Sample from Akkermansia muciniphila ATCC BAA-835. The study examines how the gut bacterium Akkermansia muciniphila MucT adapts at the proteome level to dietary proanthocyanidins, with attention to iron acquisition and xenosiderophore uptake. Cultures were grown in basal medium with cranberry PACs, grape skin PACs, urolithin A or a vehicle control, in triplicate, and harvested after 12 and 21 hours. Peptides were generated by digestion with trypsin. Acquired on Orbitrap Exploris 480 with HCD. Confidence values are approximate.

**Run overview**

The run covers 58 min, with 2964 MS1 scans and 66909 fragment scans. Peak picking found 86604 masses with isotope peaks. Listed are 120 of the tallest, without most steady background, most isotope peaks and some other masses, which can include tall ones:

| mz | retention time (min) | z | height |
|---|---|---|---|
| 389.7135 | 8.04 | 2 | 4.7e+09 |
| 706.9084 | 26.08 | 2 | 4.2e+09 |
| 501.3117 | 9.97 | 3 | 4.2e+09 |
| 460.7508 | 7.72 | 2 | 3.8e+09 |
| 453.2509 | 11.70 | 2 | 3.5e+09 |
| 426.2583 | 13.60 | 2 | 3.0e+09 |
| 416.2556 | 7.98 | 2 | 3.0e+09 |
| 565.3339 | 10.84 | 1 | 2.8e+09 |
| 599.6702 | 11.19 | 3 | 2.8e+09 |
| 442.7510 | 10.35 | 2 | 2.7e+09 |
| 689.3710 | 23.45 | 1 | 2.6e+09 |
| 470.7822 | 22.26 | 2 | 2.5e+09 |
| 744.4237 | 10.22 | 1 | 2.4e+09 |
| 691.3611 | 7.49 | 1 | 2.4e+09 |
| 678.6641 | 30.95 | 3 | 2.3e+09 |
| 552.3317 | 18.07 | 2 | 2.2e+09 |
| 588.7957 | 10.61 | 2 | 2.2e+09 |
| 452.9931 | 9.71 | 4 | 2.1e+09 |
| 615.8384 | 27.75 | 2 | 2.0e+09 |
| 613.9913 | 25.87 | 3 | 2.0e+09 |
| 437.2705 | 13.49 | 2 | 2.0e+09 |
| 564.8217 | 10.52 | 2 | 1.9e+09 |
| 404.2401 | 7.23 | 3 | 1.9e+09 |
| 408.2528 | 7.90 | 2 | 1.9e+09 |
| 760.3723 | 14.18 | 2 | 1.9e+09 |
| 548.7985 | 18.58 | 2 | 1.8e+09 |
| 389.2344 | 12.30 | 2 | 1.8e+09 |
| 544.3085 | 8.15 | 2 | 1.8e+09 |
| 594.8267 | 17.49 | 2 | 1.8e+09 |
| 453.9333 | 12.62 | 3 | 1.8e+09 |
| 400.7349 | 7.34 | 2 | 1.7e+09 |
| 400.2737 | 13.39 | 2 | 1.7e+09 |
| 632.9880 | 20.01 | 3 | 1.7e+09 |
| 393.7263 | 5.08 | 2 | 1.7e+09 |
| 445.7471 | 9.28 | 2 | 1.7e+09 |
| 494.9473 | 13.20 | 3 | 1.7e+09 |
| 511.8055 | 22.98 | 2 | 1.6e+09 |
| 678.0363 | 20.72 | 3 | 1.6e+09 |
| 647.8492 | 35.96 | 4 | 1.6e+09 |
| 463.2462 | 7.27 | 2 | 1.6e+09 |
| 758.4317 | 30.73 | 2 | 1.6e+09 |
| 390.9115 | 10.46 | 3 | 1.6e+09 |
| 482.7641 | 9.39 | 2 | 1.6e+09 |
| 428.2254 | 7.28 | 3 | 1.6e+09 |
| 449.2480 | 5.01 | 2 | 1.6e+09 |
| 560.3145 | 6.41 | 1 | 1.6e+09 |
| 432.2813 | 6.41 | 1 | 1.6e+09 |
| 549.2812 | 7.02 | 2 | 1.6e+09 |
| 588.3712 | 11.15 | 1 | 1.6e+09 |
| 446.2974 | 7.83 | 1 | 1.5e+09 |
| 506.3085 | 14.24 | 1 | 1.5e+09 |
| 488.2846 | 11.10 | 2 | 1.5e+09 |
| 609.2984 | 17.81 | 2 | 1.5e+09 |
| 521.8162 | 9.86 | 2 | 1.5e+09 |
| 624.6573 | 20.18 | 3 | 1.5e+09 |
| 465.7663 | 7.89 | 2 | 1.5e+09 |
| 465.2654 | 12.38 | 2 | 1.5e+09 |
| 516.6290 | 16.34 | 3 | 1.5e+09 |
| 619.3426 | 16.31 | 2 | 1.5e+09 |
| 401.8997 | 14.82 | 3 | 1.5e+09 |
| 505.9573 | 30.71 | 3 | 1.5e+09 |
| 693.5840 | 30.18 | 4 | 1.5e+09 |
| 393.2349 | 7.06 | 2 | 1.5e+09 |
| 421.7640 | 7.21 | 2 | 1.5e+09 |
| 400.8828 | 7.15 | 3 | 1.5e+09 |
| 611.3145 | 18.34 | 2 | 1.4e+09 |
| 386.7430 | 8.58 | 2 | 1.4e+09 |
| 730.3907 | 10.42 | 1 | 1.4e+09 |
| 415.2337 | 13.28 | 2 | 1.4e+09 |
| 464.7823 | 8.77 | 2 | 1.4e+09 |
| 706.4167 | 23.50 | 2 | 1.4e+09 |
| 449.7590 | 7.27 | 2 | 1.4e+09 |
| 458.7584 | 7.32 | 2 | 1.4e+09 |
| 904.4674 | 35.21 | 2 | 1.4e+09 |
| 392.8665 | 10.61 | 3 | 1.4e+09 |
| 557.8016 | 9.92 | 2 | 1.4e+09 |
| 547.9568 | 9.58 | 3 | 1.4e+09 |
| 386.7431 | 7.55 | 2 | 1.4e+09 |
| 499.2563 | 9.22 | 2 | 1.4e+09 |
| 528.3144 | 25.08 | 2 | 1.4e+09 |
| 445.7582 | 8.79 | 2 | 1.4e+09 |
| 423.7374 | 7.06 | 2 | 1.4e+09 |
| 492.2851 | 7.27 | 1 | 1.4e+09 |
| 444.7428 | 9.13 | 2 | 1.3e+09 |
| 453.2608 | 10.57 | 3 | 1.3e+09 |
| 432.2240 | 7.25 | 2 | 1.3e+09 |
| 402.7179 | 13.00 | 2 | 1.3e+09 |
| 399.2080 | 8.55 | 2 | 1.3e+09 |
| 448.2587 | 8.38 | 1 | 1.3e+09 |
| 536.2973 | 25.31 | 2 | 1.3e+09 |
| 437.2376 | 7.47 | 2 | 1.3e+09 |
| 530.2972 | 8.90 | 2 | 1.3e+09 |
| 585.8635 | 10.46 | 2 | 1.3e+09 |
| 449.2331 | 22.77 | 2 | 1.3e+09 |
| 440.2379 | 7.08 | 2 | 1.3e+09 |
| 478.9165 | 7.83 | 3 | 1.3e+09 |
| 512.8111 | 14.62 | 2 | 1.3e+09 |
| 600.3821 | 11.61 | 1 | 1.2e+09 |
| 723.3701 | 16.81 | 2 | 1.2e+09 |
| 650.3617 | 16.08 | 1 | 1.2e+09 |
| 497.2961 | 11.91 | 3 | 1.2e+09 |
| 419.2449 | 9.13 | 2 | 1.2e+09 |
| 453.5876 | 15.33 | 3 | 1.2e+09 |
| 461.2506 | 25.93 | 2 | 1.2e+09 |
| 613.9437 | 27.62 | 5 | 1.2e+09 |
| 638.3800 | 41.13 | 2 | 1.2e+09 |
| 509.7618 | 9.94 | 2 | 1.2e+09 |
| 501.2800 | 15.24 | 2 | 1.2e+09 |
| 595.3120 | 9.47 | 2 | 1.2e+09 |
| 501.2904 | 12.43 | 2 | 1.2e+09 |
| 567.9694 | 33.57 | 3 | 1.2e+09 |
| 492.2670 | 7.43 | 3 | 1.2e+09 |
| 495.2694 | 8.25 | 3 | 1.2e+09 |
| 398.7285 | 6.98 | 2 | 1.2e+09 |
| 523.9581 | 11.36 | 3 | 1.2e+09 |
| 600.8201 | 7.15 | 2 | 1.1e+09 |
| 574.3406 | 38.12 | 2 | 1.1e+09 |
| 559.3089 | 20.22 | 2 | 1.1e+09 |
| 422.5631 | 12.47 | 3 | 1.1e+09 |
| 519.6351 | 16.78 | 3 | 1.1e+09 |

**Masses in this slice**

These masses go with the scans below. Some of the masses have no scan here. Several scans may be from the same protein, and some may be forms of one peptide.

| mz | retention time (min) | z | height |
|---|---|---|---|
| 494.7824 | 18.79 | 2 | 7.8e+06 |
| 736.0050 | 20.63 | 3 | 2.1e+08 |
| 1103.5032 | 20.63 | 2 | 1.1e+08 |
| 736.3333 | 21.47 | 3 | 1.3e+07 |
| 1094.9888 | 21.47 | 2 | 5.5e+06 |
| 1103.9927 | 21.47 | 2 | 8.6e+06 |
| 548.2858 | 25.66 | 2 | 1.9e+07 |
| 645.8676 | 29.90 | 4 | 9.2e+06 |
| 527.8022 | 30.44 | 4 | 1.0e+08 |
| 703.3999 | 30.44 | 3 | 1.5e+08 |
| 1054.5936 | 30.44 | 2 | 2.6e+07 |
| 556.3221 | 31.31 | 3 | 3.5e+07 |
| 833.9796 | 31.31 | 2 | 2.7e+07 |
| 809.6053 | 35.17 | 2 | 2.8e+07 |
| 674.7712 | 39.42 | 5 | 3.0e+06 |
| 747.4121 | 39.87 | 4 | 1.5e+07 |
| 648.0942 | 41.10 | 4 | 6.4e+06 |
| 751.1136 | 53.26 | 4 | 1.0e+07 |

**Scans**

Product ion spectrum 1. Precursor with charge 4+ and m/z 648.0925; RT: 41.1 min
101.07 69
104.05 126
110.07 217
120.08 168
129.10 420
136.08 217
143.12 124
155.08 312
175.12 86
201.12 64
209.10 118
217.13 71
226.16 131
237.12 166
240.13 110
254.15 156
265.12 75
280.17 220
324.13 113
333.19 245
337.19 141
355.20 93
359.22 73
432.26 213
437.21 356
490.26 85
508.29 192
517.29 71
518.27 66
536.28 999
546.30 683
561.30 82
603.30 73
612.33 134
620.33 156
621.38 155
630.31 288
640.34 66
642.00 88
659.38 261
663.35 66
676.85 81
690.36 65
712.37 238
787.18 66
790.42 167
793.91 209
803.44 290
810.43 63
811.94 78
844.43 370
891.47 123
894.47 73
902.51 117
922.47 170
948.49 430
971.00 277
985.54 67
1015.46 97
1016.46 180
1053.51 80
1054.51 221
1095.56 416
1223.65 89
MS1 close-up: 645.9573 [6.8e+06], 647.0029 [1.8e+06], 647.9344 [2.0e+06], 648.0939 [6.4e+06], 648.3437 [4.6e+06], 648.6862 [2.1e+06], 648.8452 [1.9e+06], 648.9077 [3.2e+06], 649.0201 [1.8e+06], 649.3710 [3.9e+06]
First choice: HADLVLPGVTYAEKFGTMINVTGR, near certain, 99%
Source protein: NADH-quinone oxidoreductase subunit L (CXT95_03730, A0A2N8IF37)
Identified fragments:
536.28 b5
546.30 y5
948.49 y9
1095.56 y10
844.43 y15++
437.21 b4
155.08 PG internal
803.44 b8
971.00 y18++
659.38 y6
333.19 y3
712.37 y13++
110.07 imm(H)
136.08 imm(Y)
432.26 y4
793.91 y14++
508.29 a5
922.47 y17++
120.08 imm(F)
790.42 y7
237.12 TY-CO internal
254.15 PGV internal
612.33 y11++
104.05 imm(M)
891.47 y8
209.10 b2
902.51 b9
324.13 b3
355.20 PGVT internal
1223.65 y11
175.12 y1
676.85 y12++
265.12 TY internal
985.54 b10-H2O
518.27 b5-H2O
201.12 VT internal

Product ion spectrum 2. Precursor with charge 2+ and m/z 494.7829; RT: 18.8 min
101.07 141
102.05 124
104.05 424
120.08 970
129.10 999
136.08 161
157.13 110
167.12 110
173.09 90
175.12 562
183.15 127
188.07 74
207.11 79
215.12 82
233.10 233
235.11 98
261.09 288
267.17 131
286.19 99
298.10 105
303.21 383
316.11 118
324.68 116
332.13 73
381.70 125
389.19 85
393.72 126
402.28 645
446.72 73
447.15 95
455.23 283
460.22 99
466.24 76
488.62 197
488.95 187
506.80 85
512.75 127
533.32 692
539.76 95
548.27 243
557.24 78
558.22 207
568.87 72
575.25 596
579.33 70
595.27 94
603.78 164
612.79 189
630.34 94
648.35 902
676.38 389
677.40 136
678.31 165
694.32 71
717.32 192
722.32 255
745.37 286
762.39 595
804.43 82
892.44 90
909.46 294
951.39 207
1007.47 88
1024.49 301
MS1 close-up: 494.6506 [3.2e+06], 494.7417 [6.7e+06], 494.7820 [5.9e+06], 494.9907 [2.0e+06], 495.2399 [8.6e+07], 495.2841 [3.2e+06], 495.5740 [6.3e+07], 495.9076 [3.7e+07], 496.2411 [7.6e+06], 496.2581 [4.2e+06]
First choice: AIQPIGYAR, very likely, 90%
Source protein: NADH-quinone oxidoreductase subunit L (CXT95_03730, A0A2N8IF37)
Identified fragments:
175.12 y1
676.38 y6
136.08 imm(Y)
101.07 imm(Q)
157.13 a2
167.12 b2-H2O
804.43 y7
466.24 y4
579.33 y5
Apparently also in the isolation window: KMEADFNDMVKR, 3+, precursor 495.24. Ions: y2 303.21, b3 389.19, y3 402.28, b4 460.22, y4 533.32, b5 575.25, y5 648.35, b6 722.32, y6 762.39, y7 909.46, b8 951.39, y8 1024.49

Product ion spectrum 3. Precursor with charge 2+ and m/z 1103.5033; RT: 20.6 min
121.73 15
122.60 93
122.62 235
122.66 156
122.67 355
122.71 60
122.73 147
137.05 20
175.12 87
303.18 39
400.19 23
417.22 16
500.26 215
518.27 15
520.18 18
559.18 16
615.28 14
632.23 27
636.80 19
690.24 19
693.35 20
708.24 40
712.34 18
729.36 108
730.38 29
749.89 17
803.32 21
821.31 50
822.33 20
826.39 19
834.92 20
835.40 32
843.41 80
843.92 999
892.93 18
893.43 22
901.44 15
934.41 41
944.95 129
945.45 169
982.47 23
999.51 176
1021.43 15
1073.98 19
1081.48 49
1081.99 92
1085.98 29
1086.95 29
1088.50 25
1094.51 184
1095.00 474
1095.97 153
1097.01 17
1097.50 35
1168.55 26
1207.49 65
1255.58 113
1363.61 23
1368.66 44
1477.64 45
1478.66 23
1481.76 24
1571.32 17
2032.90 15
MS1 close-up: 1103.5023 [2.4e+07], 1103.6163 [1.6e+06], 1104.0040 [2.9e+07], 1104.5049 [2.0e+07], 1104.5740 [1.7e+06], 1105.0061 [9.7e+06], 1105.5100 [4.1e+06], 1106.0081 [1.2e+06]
First choice: MGESDGMLISADRNPNTNGAR, near certain, 99%
Source protein: NADH-quinone oxidoreductase subunit L (CXT95_03730, A0A2N8IF37)
Identified fragments:
843.92 y16++
1095.00 precursor-NH3++
500.26 y5-H2O
1094.51 precursor-H2O++
999.51 y9
945.45 y18++ M+1
944.95 y18++
1255.58 y12-NH3
729.36 y7
175.12 y1
843.41 y8
1207.49 b12
821.31 b8
1477.64 b14
1368.66 y13-NH3
934.41 b9
708.24 b7
303.18 y3
1097.50 y10-NH3
835.40 y16-NH3++
1168.55 y11-NH3
1481.76 y14-NH3
400.19 y4-NH3
1363.61 b13
982.47 y9-NH3
893.43 y17-NH3++ M+1
803.32 b8-H2O
834.92 y16-H2O++
693.35 y13++
636.80 y12++
826.39 y8-NH3
892.93 y17-NH3++
520.18 b5
712.34 y7-NH3
749.89 y14++
417.22 y4
559.18 b6-H2O
518.27 y5
901.44 y17++
1021.43 b10
615.28 y6-NH3

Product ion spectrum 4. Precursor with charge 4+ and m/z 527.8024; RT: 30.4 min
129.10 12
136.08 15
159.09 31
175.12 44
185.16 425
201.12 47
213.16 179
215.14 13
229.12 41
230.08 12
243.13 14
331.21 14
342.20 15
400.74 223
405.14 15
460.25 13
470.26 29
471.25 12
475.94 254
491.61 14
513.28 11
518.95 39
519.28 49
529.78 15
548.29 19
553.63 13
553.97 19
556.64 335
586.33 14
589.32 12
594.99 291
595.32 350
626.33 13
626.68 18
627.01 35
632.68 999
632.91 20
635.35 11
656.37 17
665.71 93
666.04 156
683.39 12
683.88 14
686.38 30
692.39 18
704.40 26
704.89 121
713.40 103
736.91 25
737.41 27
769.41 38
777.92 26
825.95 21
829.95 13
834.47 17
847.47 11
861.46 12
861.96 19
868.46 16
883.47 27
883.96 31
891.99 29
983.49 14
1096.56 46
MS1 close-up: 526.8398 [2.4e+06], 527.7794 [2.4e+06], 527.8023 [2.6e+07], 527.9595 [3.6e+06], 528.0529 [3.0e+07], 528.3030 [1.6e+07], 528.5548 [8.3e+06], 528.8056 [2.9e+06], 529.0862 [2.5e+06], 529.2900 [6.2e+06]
First choice: LVLDIEPGSRLDAIREGVR, near certain, 99%
Source protein: NADH-quinone oxidoreductase subunit L (CXT95_03730, A0A2N8IF37)
Identified fragments:
632.68 y17+++
185.16 a2
595.32 y16+++ M+1
556.64 y15+++
594.99 y16+++
475.94 y13+++
400.74 y7++
213.16 b2
666.04 y18+++ M+1
704.89 y13-NH3++
713.40 y13++
665.71 y18+++
519.28 y14+++ M+1
201.12 LD-CO internal
175.12 y1
229.12 LD internal
518.95 y14+++
769.41 y14-NH3++
883.96 y16-NH3++ M+1
883.47 y16-NH3++
704.40 y13-H2O++
777.92 y14++
825.95 y15-NH3++
834.47 y15++
342.20 LDI internal
331.21 y3
243.13 IE internal
215.14 IE-CO internal
460.25 y4

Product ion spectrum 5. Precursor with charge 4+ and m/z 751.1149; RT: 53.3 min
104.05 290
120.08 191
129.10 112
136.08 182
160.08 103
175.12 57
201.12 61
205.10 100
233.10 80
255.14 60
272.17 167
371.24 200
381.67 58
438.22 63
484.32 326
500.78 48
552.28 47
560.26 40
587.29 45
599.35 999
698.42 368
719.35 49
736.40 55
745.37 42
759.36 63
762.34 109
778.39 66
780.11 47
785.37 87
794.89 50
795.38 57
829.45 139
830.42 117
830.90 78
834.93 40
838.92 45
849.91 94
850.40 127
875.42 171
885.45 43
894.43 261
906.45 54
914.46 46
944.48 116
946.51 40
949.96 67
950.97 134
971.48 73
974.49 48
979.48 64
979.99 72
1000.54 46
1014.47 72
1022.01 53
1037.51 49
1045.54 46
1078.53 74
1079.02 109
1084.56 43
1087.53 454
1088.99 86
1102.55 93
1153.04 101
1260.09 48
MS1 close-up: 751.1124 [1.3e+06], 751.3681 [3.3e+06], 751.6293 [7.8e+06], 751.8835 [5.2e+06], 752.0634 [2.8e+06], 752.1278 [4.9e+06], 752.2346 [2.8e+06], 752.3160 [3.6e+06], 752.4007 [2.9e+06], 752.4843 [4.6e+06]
First choice: not identified

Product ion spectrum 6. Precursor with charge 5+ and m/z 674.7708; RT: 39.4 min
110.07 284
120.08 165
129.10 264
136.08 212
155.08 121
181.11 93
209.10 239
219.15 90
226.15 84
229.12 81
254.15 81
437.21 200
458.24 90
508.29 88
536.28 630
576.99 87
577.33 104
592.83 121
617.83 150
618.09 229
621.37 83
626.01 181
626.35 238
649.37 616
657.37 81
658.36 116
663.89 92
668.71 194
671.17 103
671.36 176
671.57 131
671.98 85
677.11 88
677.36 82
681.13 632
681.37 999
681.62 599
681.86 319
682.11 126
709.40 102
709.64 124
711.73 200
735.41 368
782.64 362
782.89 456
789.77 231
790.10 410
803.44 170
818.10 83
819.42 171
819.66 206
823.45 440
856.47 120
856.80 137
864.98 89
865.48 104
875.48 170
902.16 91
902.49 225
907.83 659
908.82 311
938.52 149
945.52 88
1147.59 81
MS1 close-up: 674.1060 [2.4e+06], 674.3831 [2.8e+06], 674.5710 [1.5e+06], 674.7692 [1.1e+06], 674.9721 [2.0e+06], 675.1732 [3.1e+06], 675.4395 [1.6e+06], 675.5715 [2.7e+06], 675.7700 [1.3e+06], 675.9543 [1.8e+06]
Relative to scan 1, this peptide measures about 780.48 Da heavier. The peaks in common include scan 1's b2, b4, b5 and b8.
First choice: HADLVLPGVTYAEKFGTMINVTGRIQRLNR, very likely, 90%
Source protein: NADH-quinone oxidoreductase subunit L (CXT95_03730, A0A2N8IF37)
Identified fragments:
907.83 y24+++
536.28 b5
649.37 b6
823.45 y21+++
790.10 y20+++ M+1
735.41 y19+++
110.07 imm(H)
209.10 b2
789.77 y20+++
136.08 imm(Y)
437.21 b4
711.73 y18+++
668.71 y17+++
626.01 y16+++
671.36 precursor-NH3^5
875.48 y23+++
803.44 b8
120.08 imm(F)
938.52 y16++
671.57 precursor-NH3^5 M+1
155.08 PG internal
856.47 y22+++
577.33 y15+++ M+1
865.48 y15++ M+1
671.17 precursor-H2O^5
181.11 a2
663.89 y11++
458.24 MINV internal
864.98 y15++
508.29 a5
945.52 y25+++
576.99 y15+++
621.37 a6
229.12 DL internal
254.15 PGV internal

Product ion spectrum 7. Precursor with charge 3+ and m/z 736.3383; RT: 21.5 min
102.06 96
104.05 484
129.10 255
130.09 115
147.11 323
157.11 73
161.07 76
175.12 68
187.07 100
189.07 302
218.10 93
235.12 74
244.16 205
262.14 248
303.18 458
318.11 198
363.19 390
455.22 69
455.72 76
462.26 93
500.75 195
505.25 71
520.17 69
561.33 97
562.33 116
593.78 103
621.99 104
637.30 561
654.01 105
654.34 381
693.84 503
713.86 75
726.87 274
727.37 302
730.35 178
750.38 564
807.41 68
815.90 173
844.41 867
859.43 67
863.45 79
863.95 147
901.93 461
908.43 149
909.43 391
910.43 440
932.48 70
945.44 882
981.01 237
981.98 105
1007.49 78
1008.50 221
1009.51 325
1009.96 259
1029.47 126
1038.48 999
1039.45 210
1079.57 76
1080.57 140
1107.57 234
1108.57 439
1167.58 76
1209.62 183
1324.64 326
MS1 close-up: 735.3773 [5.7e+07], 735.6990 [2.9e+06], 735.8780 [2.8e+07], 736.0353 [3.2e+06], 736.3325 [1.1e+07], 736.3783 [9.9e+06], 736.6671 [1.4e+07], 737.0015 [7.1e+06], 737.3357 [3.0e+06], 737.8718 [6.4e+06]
Relative to scan 3, this peptide measures about 1.00 Da heavier. The peaks in common include scan 3's b5, y1 and y3. Shifted by that mass, divided by the ion's charge: that scan's y7 to 730.35, y12++ to 637.30, y13++ to 693.84, y14++ to 750.38, y16++ to 844.41.
First choice: MGESDGMLISADRNPNTN(+0.98)GAR, very likely, 85%
Source protein: NADH-quinone oxidoreductase subunit L (CXT95_03730, A0A2N8IF37)
Identified fragments:
1038.48 y20++
945.44 y18++
844.41 y16++
750.38 y14++
637.30 y12++
693.84 y13++
104.05 imm(M)
901.93 y17++
303.18 y3
189.07 b2
1009.96 y19++
318.11 b3
500.75 y9++
730.35 y7
815.90 y15++
1029.47 y20-H2O++
593.78 y11++
187.07 GE internal
102.06 imm(E)
161.07 a2
157.11 y1-H2O
520.17 b5
175.12 y1

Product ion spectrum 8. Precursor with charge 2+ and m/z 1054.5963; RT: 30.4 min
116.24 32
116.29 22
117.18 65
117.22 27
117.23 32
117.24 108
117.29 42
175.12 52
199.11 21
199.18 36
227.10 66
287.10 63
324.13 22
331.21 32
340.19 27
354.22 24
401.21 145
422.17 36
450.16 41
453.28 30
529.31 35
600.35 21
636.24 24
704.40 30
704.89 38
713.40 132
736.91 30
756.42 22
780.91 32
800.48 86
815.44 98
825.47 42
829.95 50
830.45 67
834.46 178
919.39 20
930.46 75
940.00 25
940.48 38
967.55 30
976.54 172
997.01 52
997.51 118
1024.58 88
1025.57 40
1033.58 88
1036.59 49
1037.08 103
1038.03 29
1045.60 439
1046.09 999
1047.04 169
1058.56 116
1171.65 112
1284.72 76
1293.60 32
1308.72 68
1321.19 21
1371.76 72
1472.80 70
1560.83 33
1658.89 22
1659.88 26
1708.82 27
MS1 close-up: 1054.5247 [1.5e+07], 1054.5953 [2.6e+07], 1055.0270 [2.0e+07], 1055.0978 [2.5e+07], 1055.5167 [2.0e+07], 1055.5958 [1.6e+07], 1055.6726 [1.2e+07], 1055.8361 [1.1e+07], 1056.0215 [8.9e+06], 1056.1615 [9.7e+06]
The same neutral mass as scan 4, in a different charge state and at about the same time. Shared peaks include that scan's y1, y3, y13++ and y15++.
First choice: LVLDIEPGSRLDAIREGVR, very likely, 90%
Source protein: NADH-quinone oxidoreductase subunit L (CXT95_03730, A0A2N8IF37)
Identified fragments:
1046.09 precursor-NH3++
1045.60 precursor-H2O++
834.46 y15++
713.40 y13++
800.48 y7
1308.72 b12
227.10 EP internal
175.12 y1
704.89 y13-NH3++
331.21 y3
704.40 y13-H2O++
967.55 b18++
340.19 IEP internal
199.11 EP-CO internal
Apparently also in the isolation window: DNGYWTSLLKDSQAKPER, 2+, precursor 1054.53. Ions: b3 287.10, y3 401.21, b4 450.16, y4 529.31, y5 600.35, b5 636.24, y7 815.44, y8 930.46, y9 1058.56, y11 1284.72, b11 1293.60, y12 1371.76, y13 1472.80, y14 1658.89

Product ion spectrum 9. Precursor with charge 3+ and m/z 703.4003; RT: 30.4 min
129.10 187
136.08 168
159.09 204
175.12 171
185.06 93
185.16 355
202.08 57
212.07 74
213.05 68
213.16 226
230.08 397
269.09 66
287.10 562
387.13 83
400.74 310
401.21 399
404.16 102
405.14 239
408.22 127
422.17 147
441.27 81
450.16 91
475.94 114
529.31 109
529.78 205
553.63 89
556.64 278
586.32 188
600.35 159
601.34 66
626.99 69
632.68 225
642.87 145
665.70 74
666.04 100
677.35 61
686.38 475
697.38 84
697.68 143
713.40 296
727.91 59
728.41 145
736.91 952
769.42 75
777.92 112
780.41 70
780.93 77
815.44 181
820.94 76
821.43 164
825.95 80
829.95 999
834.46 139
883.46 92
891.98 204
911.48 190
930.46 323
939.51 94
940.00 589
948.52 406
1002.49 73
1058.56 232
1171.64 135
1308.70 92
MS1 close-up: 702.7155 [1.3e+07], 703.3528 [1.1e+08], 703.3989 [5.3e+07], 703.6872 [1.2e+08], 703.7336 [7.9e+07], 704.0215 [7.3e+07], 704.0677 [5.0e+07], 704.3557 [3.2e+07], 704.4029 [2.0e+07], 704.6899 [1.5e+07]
The same neutral mass as scan 8, at another charge and at about the same time. Recurring here: scan 8's b12, y1, y13++ and y15++.
First choice: LVLDIEPGSRLDAIREGVR, very likely, 90%
Source protein: NADH-quinone oxidoreductase subunit L (CXT95_03730, A0A2N8IF37)
Identified fragments:
940.00 y17-NH3++
948.52 y17++
185.16 a2
400.74 y7++
713.40 y13++
213.16 b2
632.68 y17+++
891.98 y16++
175.12 y1
834.46 y15++
777.92 y14++
939.51 y17-H2O++
883.46 y16-NH3++
1308.70 b12
441.27 b4
825.95 y15-NH3++
Apparently also in the isolation window: DNGYWTSLLKDSQAKPER, 3+, precursor 703.35. Ions: b2 230.08, b3 287.10, b4 450.16, y4 529.31, y5 600.35, y6 728.41, y7 815.44, y8 930.46, y9 1058.56, y10 1171.64

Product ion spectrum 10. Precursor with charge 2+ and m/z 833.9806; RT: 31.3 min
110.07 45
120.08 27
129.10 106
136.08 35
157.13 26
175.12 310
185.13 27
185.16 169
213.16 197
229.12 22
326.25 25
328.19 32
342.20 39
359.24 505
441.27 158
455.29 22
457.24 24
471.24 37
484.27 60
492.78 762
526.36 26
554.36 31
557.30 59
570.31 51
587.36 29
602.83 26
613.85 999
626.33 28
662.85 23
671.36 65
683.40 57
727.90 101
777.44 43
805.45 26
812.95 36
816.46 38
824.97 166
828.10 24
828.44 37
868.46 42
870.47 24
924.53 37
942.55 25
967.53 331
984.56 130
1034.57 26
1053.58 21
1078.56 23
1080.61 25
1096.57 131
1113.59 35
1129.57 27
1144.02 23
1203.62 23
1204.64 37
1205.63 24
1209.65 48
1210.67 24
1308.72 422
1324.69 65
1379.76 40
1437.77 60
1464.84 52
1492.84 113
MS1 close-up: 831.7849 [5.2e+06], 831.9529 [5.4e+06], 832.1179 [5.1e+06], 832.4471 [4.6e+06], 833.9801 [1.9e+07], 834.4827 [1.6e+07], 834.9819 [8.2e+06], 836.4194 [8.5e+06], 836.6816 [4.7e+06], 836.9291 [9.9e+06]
Relative to scan 8, the neutral mass is about 441.23 Da lighter. Recurring here: that scan's b12 and y1. Shifted by that mass, divided by the ion's charge: scan 8's y7 to 359.24 (y3 here), y13++ to 492.78 (y9++ here), y15++ to 613.85 (y11++ here).
First choice: LVLDIEPGSRLDAIR, near certain, 99%
Source protein: NADH-quinone oxidoreductase subunit L (CXT95_03730, A0A2N8IF37)
Identified fragments:
613.85 y11++
492.78 y9++
359.24 y3
1308.72 b12
967.53 y9-NH3
175.12 y1
213.16 b2
185.16 a2
824.97 precursor-H2O++
441.27 b4
1096.57 y10-NH3
984.56 y9
1492.84 b14
727.90 y13++
671.36 y12++
1324.69 y12-NH3
484.27 y9-NH3++
1437.77 y13-NH3
557.30 y10++
683.40 b6
1464.84 a14
1209.65 y11-NH3
777.44 y14++
1379.76 b13
342.20 LDI internal
471.24 LDIE internal
328.19 VLD internal
587.36 y5
626.33 PGSRLD internal
185.13 AI internal
157.13 AI-CO internal
326.25 b3
1080.61 b10
457.24 y4-NH3
870.47 y8-NH3
662.85 y12-NH3++
229.12 LD internal

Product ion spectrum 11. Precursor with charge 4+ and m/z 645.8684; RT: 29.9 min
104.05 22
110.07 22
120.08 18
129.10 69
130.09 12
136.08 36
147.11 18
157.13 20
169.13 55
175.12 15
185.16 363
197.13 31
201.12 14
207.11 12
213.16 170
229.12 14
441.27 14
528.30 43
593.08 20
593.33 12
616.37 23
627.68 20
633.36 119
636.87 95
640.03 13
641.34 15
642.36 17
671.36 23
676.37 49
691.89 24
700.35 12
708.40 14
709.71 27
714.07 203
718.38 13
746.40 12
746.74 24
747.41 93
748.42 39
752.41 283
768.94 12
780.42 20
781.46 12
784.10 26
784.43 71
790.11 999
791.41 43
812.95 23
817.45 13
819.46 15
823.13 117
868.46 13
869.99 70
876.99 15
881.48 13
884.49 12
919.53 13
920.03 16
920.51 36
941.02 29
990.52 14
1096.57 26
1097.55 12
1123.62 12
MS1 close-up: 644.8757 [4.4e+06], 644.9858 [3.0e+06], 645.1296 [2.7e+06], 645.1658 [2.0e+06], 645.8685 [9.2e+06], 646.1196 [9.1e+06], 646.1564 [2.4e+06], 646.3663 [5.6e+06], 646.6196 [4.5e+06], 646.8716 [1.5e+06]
Compared with scan 4, the neutral mass is about 472.26 Da heavier. The peaks in common include scan 4's b2. Moved by the same mass, divided by the ion's charge: that scan's y7++ to 636.87 (y12++ here), y13+++ to 633.36 (y18+++ here), y14+++ to 676.37 (y19+++ here), y15+++ to 714.07 (y20+++ here), y16+++ to 752.41 (y21+++ here).
First choice: LVLDIEPGSRLDAIREGVRSGSIK, very likely, 90%
Source protein: NADH-quinone oxidoreductase subunit L (CXT95_03730, A0A2N8IF37)
Identified fragments:
790.11 y22+++
185.16 a2
752.41 y21+++
714.07 y20+++
213.16 b2
633.36 y18+++
823.13 y23+++
636.87 y12++
129.10 y1-H2O
676.37 y19+++
941.02 y18-NH3++
147.11 y1
819.46 b8-H2O
229.12 LD internal
201.12 SI internal
441.27 b4
130.09 y1-NH3
593.33 b16+++

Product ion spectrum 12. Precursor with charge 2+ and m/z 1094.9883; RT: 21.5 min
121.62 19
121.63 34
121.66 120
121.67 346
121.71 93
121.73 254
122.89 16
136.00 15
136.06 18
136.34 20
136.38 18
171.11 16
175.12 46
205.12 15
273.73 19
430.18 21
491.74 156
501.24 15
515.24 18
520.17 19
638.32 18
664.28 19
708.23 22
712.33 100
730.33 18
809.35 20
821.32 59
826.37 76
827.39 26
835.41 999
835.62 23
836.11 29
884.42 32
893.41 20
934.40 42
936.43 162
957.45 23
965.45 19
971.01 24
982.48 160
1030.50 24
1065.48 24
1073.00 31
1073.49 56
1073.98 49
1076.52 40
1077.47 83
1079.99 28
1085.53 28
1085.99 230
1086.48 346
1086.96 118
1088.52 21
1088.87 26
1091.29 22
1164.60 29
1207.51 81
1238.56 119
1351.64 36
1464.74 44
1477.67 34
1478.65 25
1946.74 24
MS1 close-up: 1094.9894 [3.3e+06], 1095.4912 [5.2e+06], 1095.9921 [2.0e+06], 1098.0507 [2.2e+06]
First choice: MGESDGMLISADRNPNTN(-17.03)GAR, toss-up, 45%; alternatively MGESDGMLISADRNPN(-17.03)TNGAR, long shot, 20%
Source protein: NADH-quinone oxidoreductase subunit L (CXT95_03730, A0A2N8IF37), if the peptide is right
Identified fragments under the best match:
835.41 y16++
1086.48 precursor-NH3++
1085.99 precursor-H2O++
936.43 y18++
982.48 y9
1238.56 y12-NH3
712.33 y7
1207.51 b12
826.37 y8
821.32 b8
175.12 y1
1464.74 y14-NH3
934.40 b9
1351.64 y13-NH3
1477.67 b14
884.42 y17-NH3++
708.23 b7
809.35 y8-NH3
965.45 y9-NH3
520.17 b5
730.33 b14-H2O++
501.24 y5

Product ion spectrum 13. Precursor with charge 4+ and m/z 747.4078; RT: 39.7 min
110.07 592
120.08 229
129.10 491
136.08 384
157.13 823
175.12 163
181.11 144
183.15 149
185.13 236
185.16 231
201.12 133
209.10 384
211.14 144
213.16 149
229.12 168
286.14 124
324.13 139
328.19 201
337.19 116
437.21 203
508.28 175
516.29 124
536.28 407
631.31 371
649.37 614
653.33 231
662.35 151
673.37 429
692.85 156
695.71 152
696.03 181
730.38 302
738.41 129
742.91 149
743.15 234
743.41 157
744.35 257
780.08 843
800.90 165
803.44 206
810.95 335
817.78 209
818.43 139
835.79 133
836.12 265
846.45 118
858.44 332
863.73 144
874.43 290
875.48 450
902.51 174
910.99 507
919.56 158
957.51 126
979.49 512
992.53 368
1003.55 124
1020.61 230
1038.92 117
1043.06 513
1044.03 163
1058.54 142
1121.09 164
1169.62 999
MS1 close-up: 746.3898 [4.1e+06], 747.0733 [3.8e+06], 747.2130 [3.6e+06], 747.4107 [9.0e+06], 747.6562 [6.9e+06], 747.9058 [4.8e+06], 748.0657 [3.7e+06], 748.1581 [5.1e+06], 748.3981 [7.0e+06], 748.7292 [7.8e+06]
Relative to scan 6, the neutral mass is about 383.22 Da lighter. Shared peaks include scan 6's b2, b4, b5, b6 and b8. Shifted by that mass, divided by the ion's charge: scan 6's y15++ to 673.37 (y12++ here), y21+++ to 695.71 (y18+++ here), y24+++ to 780.08 (y21+++ here), y25+++ to 817.78 (y22+++ here).
First choice: HADLVLPGVTYAEKFGTMINVTGRIQR, near certain, 99%
Source protein: NADH-quinone oxidoreductase subunit L (CXT95_03730, A0A2N8IF37)
Identified fragments:
1169.62 y21++
780.08 y21+++
649.37 b6
110.07 imm(H)
1043.06 y18++
910.99 y16++
875.48 y15++
673.37 y12++
536.28 b5
209.10 b2
136.08 imm(Y)
992.53 y17++
810.95 y14++
743.15 precursor-NH3++++
120.08 imm(F)
817.78 y22+++
803.44 b8
437.21 b4
328.19 DLV internal
902.51 b9
229.12 DL internal
1121.09 y20++
175.12 y1
743.41 precursor-NH3++++ M+1
695.71 y18+++
742.91 precursor-H2O++++
183.15 LP-CO internal
211.14 LP internal
181.11 a2
324.13 b3
201.12 VT internal
1003.55 b10
Apparently also in the isolation window: LVSIISELPEAEVQVDVNQR, 3+, precursor 746.74. Ions: b2 213.16, y5 631.31, y6 730.38, y7 858.44, y8 957.51

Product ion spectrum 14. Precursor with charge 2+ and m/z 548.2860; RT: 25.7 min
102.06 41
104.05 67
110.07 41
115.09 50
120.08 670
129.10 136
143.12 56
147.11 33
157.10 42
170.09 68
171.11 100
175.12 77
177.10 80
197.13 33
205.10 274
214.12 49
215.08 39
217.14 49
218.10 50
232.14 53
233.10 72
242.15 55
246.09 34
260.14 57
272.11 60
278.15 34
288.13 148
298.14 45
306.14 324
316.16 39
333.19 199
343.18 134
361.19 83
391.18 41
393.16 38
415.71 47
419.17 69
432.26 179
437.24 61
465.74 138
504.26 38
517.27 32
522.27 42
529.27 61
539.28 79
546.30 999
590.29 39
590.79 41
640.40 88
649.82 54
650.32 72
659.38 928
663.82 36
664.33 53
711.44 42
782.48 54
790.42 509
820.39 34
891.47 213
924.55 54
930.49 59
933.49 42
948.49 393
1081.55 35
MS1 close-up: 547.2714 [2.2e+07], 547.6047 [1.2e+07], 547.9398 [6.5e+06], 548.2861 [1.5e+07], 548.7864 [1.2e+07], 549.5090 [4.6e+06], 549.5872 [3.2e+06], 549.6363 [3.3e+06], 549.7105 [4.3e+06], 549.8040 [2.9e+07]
Relative to scan 1, the neutral mass is about 1493.78 Da lighter. Recurring here: that scan's y1, y3, y4, y5, y6, y7, y8 and y9.
First choice: FGTMINVTGR, near certain, 99%
Source protein: NADH-quinone oxidoreductase subunit L (CXT95_03730, A0A2N8IF37)
Identified fragments:
546.30 y5
659.38 y6
120.08 imm(F)
790.42 y7
948.49 y9
306.14 b3
205.10 b2
891.47 y8
333.19 y3
432.26 y4
288.13 b3-H2O
465.74 y9-H2O++
177.10 a2
539.28 precursor-H2O++
175.12 y1
233.10 TM internal
419.17 b4-H2O
104.05 imm(M)
529.27 y5-NH3
930.49 y9-H2O
232.14 y2
214.12 NV internal
316.16 y3-NH3
215.08 TM-H2O internal
278.15 a3

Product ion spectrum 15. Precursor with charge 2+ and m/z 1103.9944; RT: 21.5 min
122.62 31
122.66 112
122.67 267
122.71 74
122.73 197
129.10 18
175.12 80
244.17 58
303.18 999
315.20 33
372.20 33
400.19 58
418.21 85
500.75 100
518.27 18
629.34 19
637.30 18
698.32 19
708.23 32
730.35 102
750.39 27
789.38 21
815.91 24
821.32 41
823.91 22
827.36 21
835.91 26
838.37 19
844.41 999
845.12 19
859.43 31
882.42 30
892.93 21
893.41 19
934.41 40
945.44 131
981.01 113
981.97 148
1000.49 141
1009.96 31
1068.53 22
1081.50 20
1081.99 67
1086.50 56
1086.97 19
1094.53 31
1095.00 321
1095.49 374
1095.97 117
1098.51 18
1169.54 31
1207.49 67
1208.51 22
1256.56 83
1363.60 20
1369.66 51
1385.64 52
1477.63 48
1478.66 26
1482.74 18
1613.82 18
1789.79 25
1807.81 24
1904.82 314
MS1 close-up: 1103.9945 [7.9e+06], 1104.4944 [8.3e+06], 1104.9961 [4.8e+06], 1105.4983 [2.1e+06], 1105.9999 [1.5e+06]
The same neutral mass as scan 7, at another charge and at about the same time. The peaks in common include scan 7's y3, y7, y12++, y14++, y15++, y16++, y18++ and y19++.
First choice: MGESDGMLISADRNPNTN(+0.98)GAR, near certain, 99%
Source protein: NADH-quinone oxidoreductase subunit L (CXT95_03730, A0A2N8IF37)
Identified fragments:
303.18 y3
844.41 y16++
1095.49 precursor-NH3++
1095.00 precursor-H2O++
1904.82 b18
1000.49 y9
945.44 y18++
730.35 y7
418.21 y4
1256.56 y12-NH3
175.12 y1
1207.49 b12
400.19 y4-H2O
1369.66 y13-NH3
1477.63 b14
821.32 b8
934.41 b9
708.23 b7
1009.96 y19++
1169.54 y11-NH3
750.39 y14++
835.91 y16-NH3++
1789.79 b17
815.91 y15++
892.93 y17-H2O++
827.36 y8-NH3
1363.60 b13
893.41 y17-NH3++
1482.74 y14-NH3
637.30 y12++

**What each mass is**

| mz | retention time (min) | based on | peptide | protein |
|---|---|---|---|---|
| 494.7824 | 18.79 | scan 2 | AIQPIGYAR | NADH-quinone oxidoreductase subunit L (A0A2N8IF37) |
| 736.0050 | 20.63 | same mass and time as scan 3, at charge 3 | MGESDGMLISADRNPNTNGAR | NADH-quinone oxidoreductase subunit L (A0A2N8IF37) |
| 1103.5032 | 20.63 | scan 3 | MGESDGMLISADRNPNTNGAR | NADH-quinone oxidoreductase subunit L (A0A2N8IF37) |
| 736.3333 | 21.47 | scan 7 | MGESDGMLISADRNPNTN(+0.98)GAR | NADH-quinone oxidoreductase subunit L (A0A2N8IF37) |
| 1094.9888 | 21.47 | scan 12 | MGESDGMLISADRNPNTN(-17.03)GAR (only a guess) | NADH-quinone oxidoreductase subunit L (A0A2N8IF37), if the peptide is right |
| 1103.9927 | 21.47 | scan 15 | MGESDGMLISADRNPNTN(+0.98)GAR | NADH-quinone oxidoreductase subunit L (A0A2N8IF37) |
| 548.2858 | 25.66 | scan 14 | FGTMINVTGR | NADH-quinone oxidoreductase subunit L (A0A2N8IF37) |
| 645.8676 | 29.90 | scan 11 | LVLDIEPGSRLDAIREGVRSGSIK | NADH-quinone oxidoreductase subunit L (A0A2N8IF37) |
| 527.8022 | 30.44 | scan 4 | LVLDIEPGSRLDAIREGVR | NADH-quinone oxidoreductase subunit L (A0A2N8IF37) |
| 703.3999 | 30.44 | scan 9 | LVLDIEPGSRLDAIREGVR | NADH-quinone oxidoreductase subunit L (A0A2N8IF37) |
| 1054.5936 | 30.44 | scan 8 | LVLDIEPGSRLDAIREGVR | NADH-quinone oxidoreductase subunit L (A0A2N8IF37) |
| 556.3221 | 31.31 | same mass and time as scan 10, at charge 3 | LVLDIEPGSRLDAIR | NADH-quinone oxidoreductase subunit L (A0A2N8IF37) |
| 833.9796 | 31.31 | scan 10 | LVLDIEPGSRLDAIR | NADH-quinone oxidoreductase subunit L (A0A2N8IF37) |
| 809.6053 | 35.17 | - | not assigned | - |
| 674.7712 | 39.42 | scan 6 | HADLVLPGVTYAEKFGTMINVTGRIQRLNR | NADH-quinone oxidoreductase subunit L (A0A2N8IF37) |
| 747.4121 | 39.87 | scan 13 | HADLVLPGVTYAEKFGTMINVTGRIQR | NADH-quinone oxidoreductase subunit L (A0A2N8IF37) |
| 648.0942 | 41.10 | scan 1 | HADLVLPGVTYAEKFGTMINVTGR | NADH-quinone oxidoreductase subunit L (A0A2N8IF37) |
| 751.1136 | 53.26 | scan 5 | not assigned | - |

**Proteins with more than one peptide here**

- Scans 1, 2, 3, 4, 6, 7, 8, 9, 10, 11, 13, 14 and 15: 9 peptides of NADH-quinone oxidoreductase subunit L (CXT95_03730, A0A2N8IF37). These scans cover residues 384-428 and 468-506 of its 578 residues. Scan 12 may belong here too.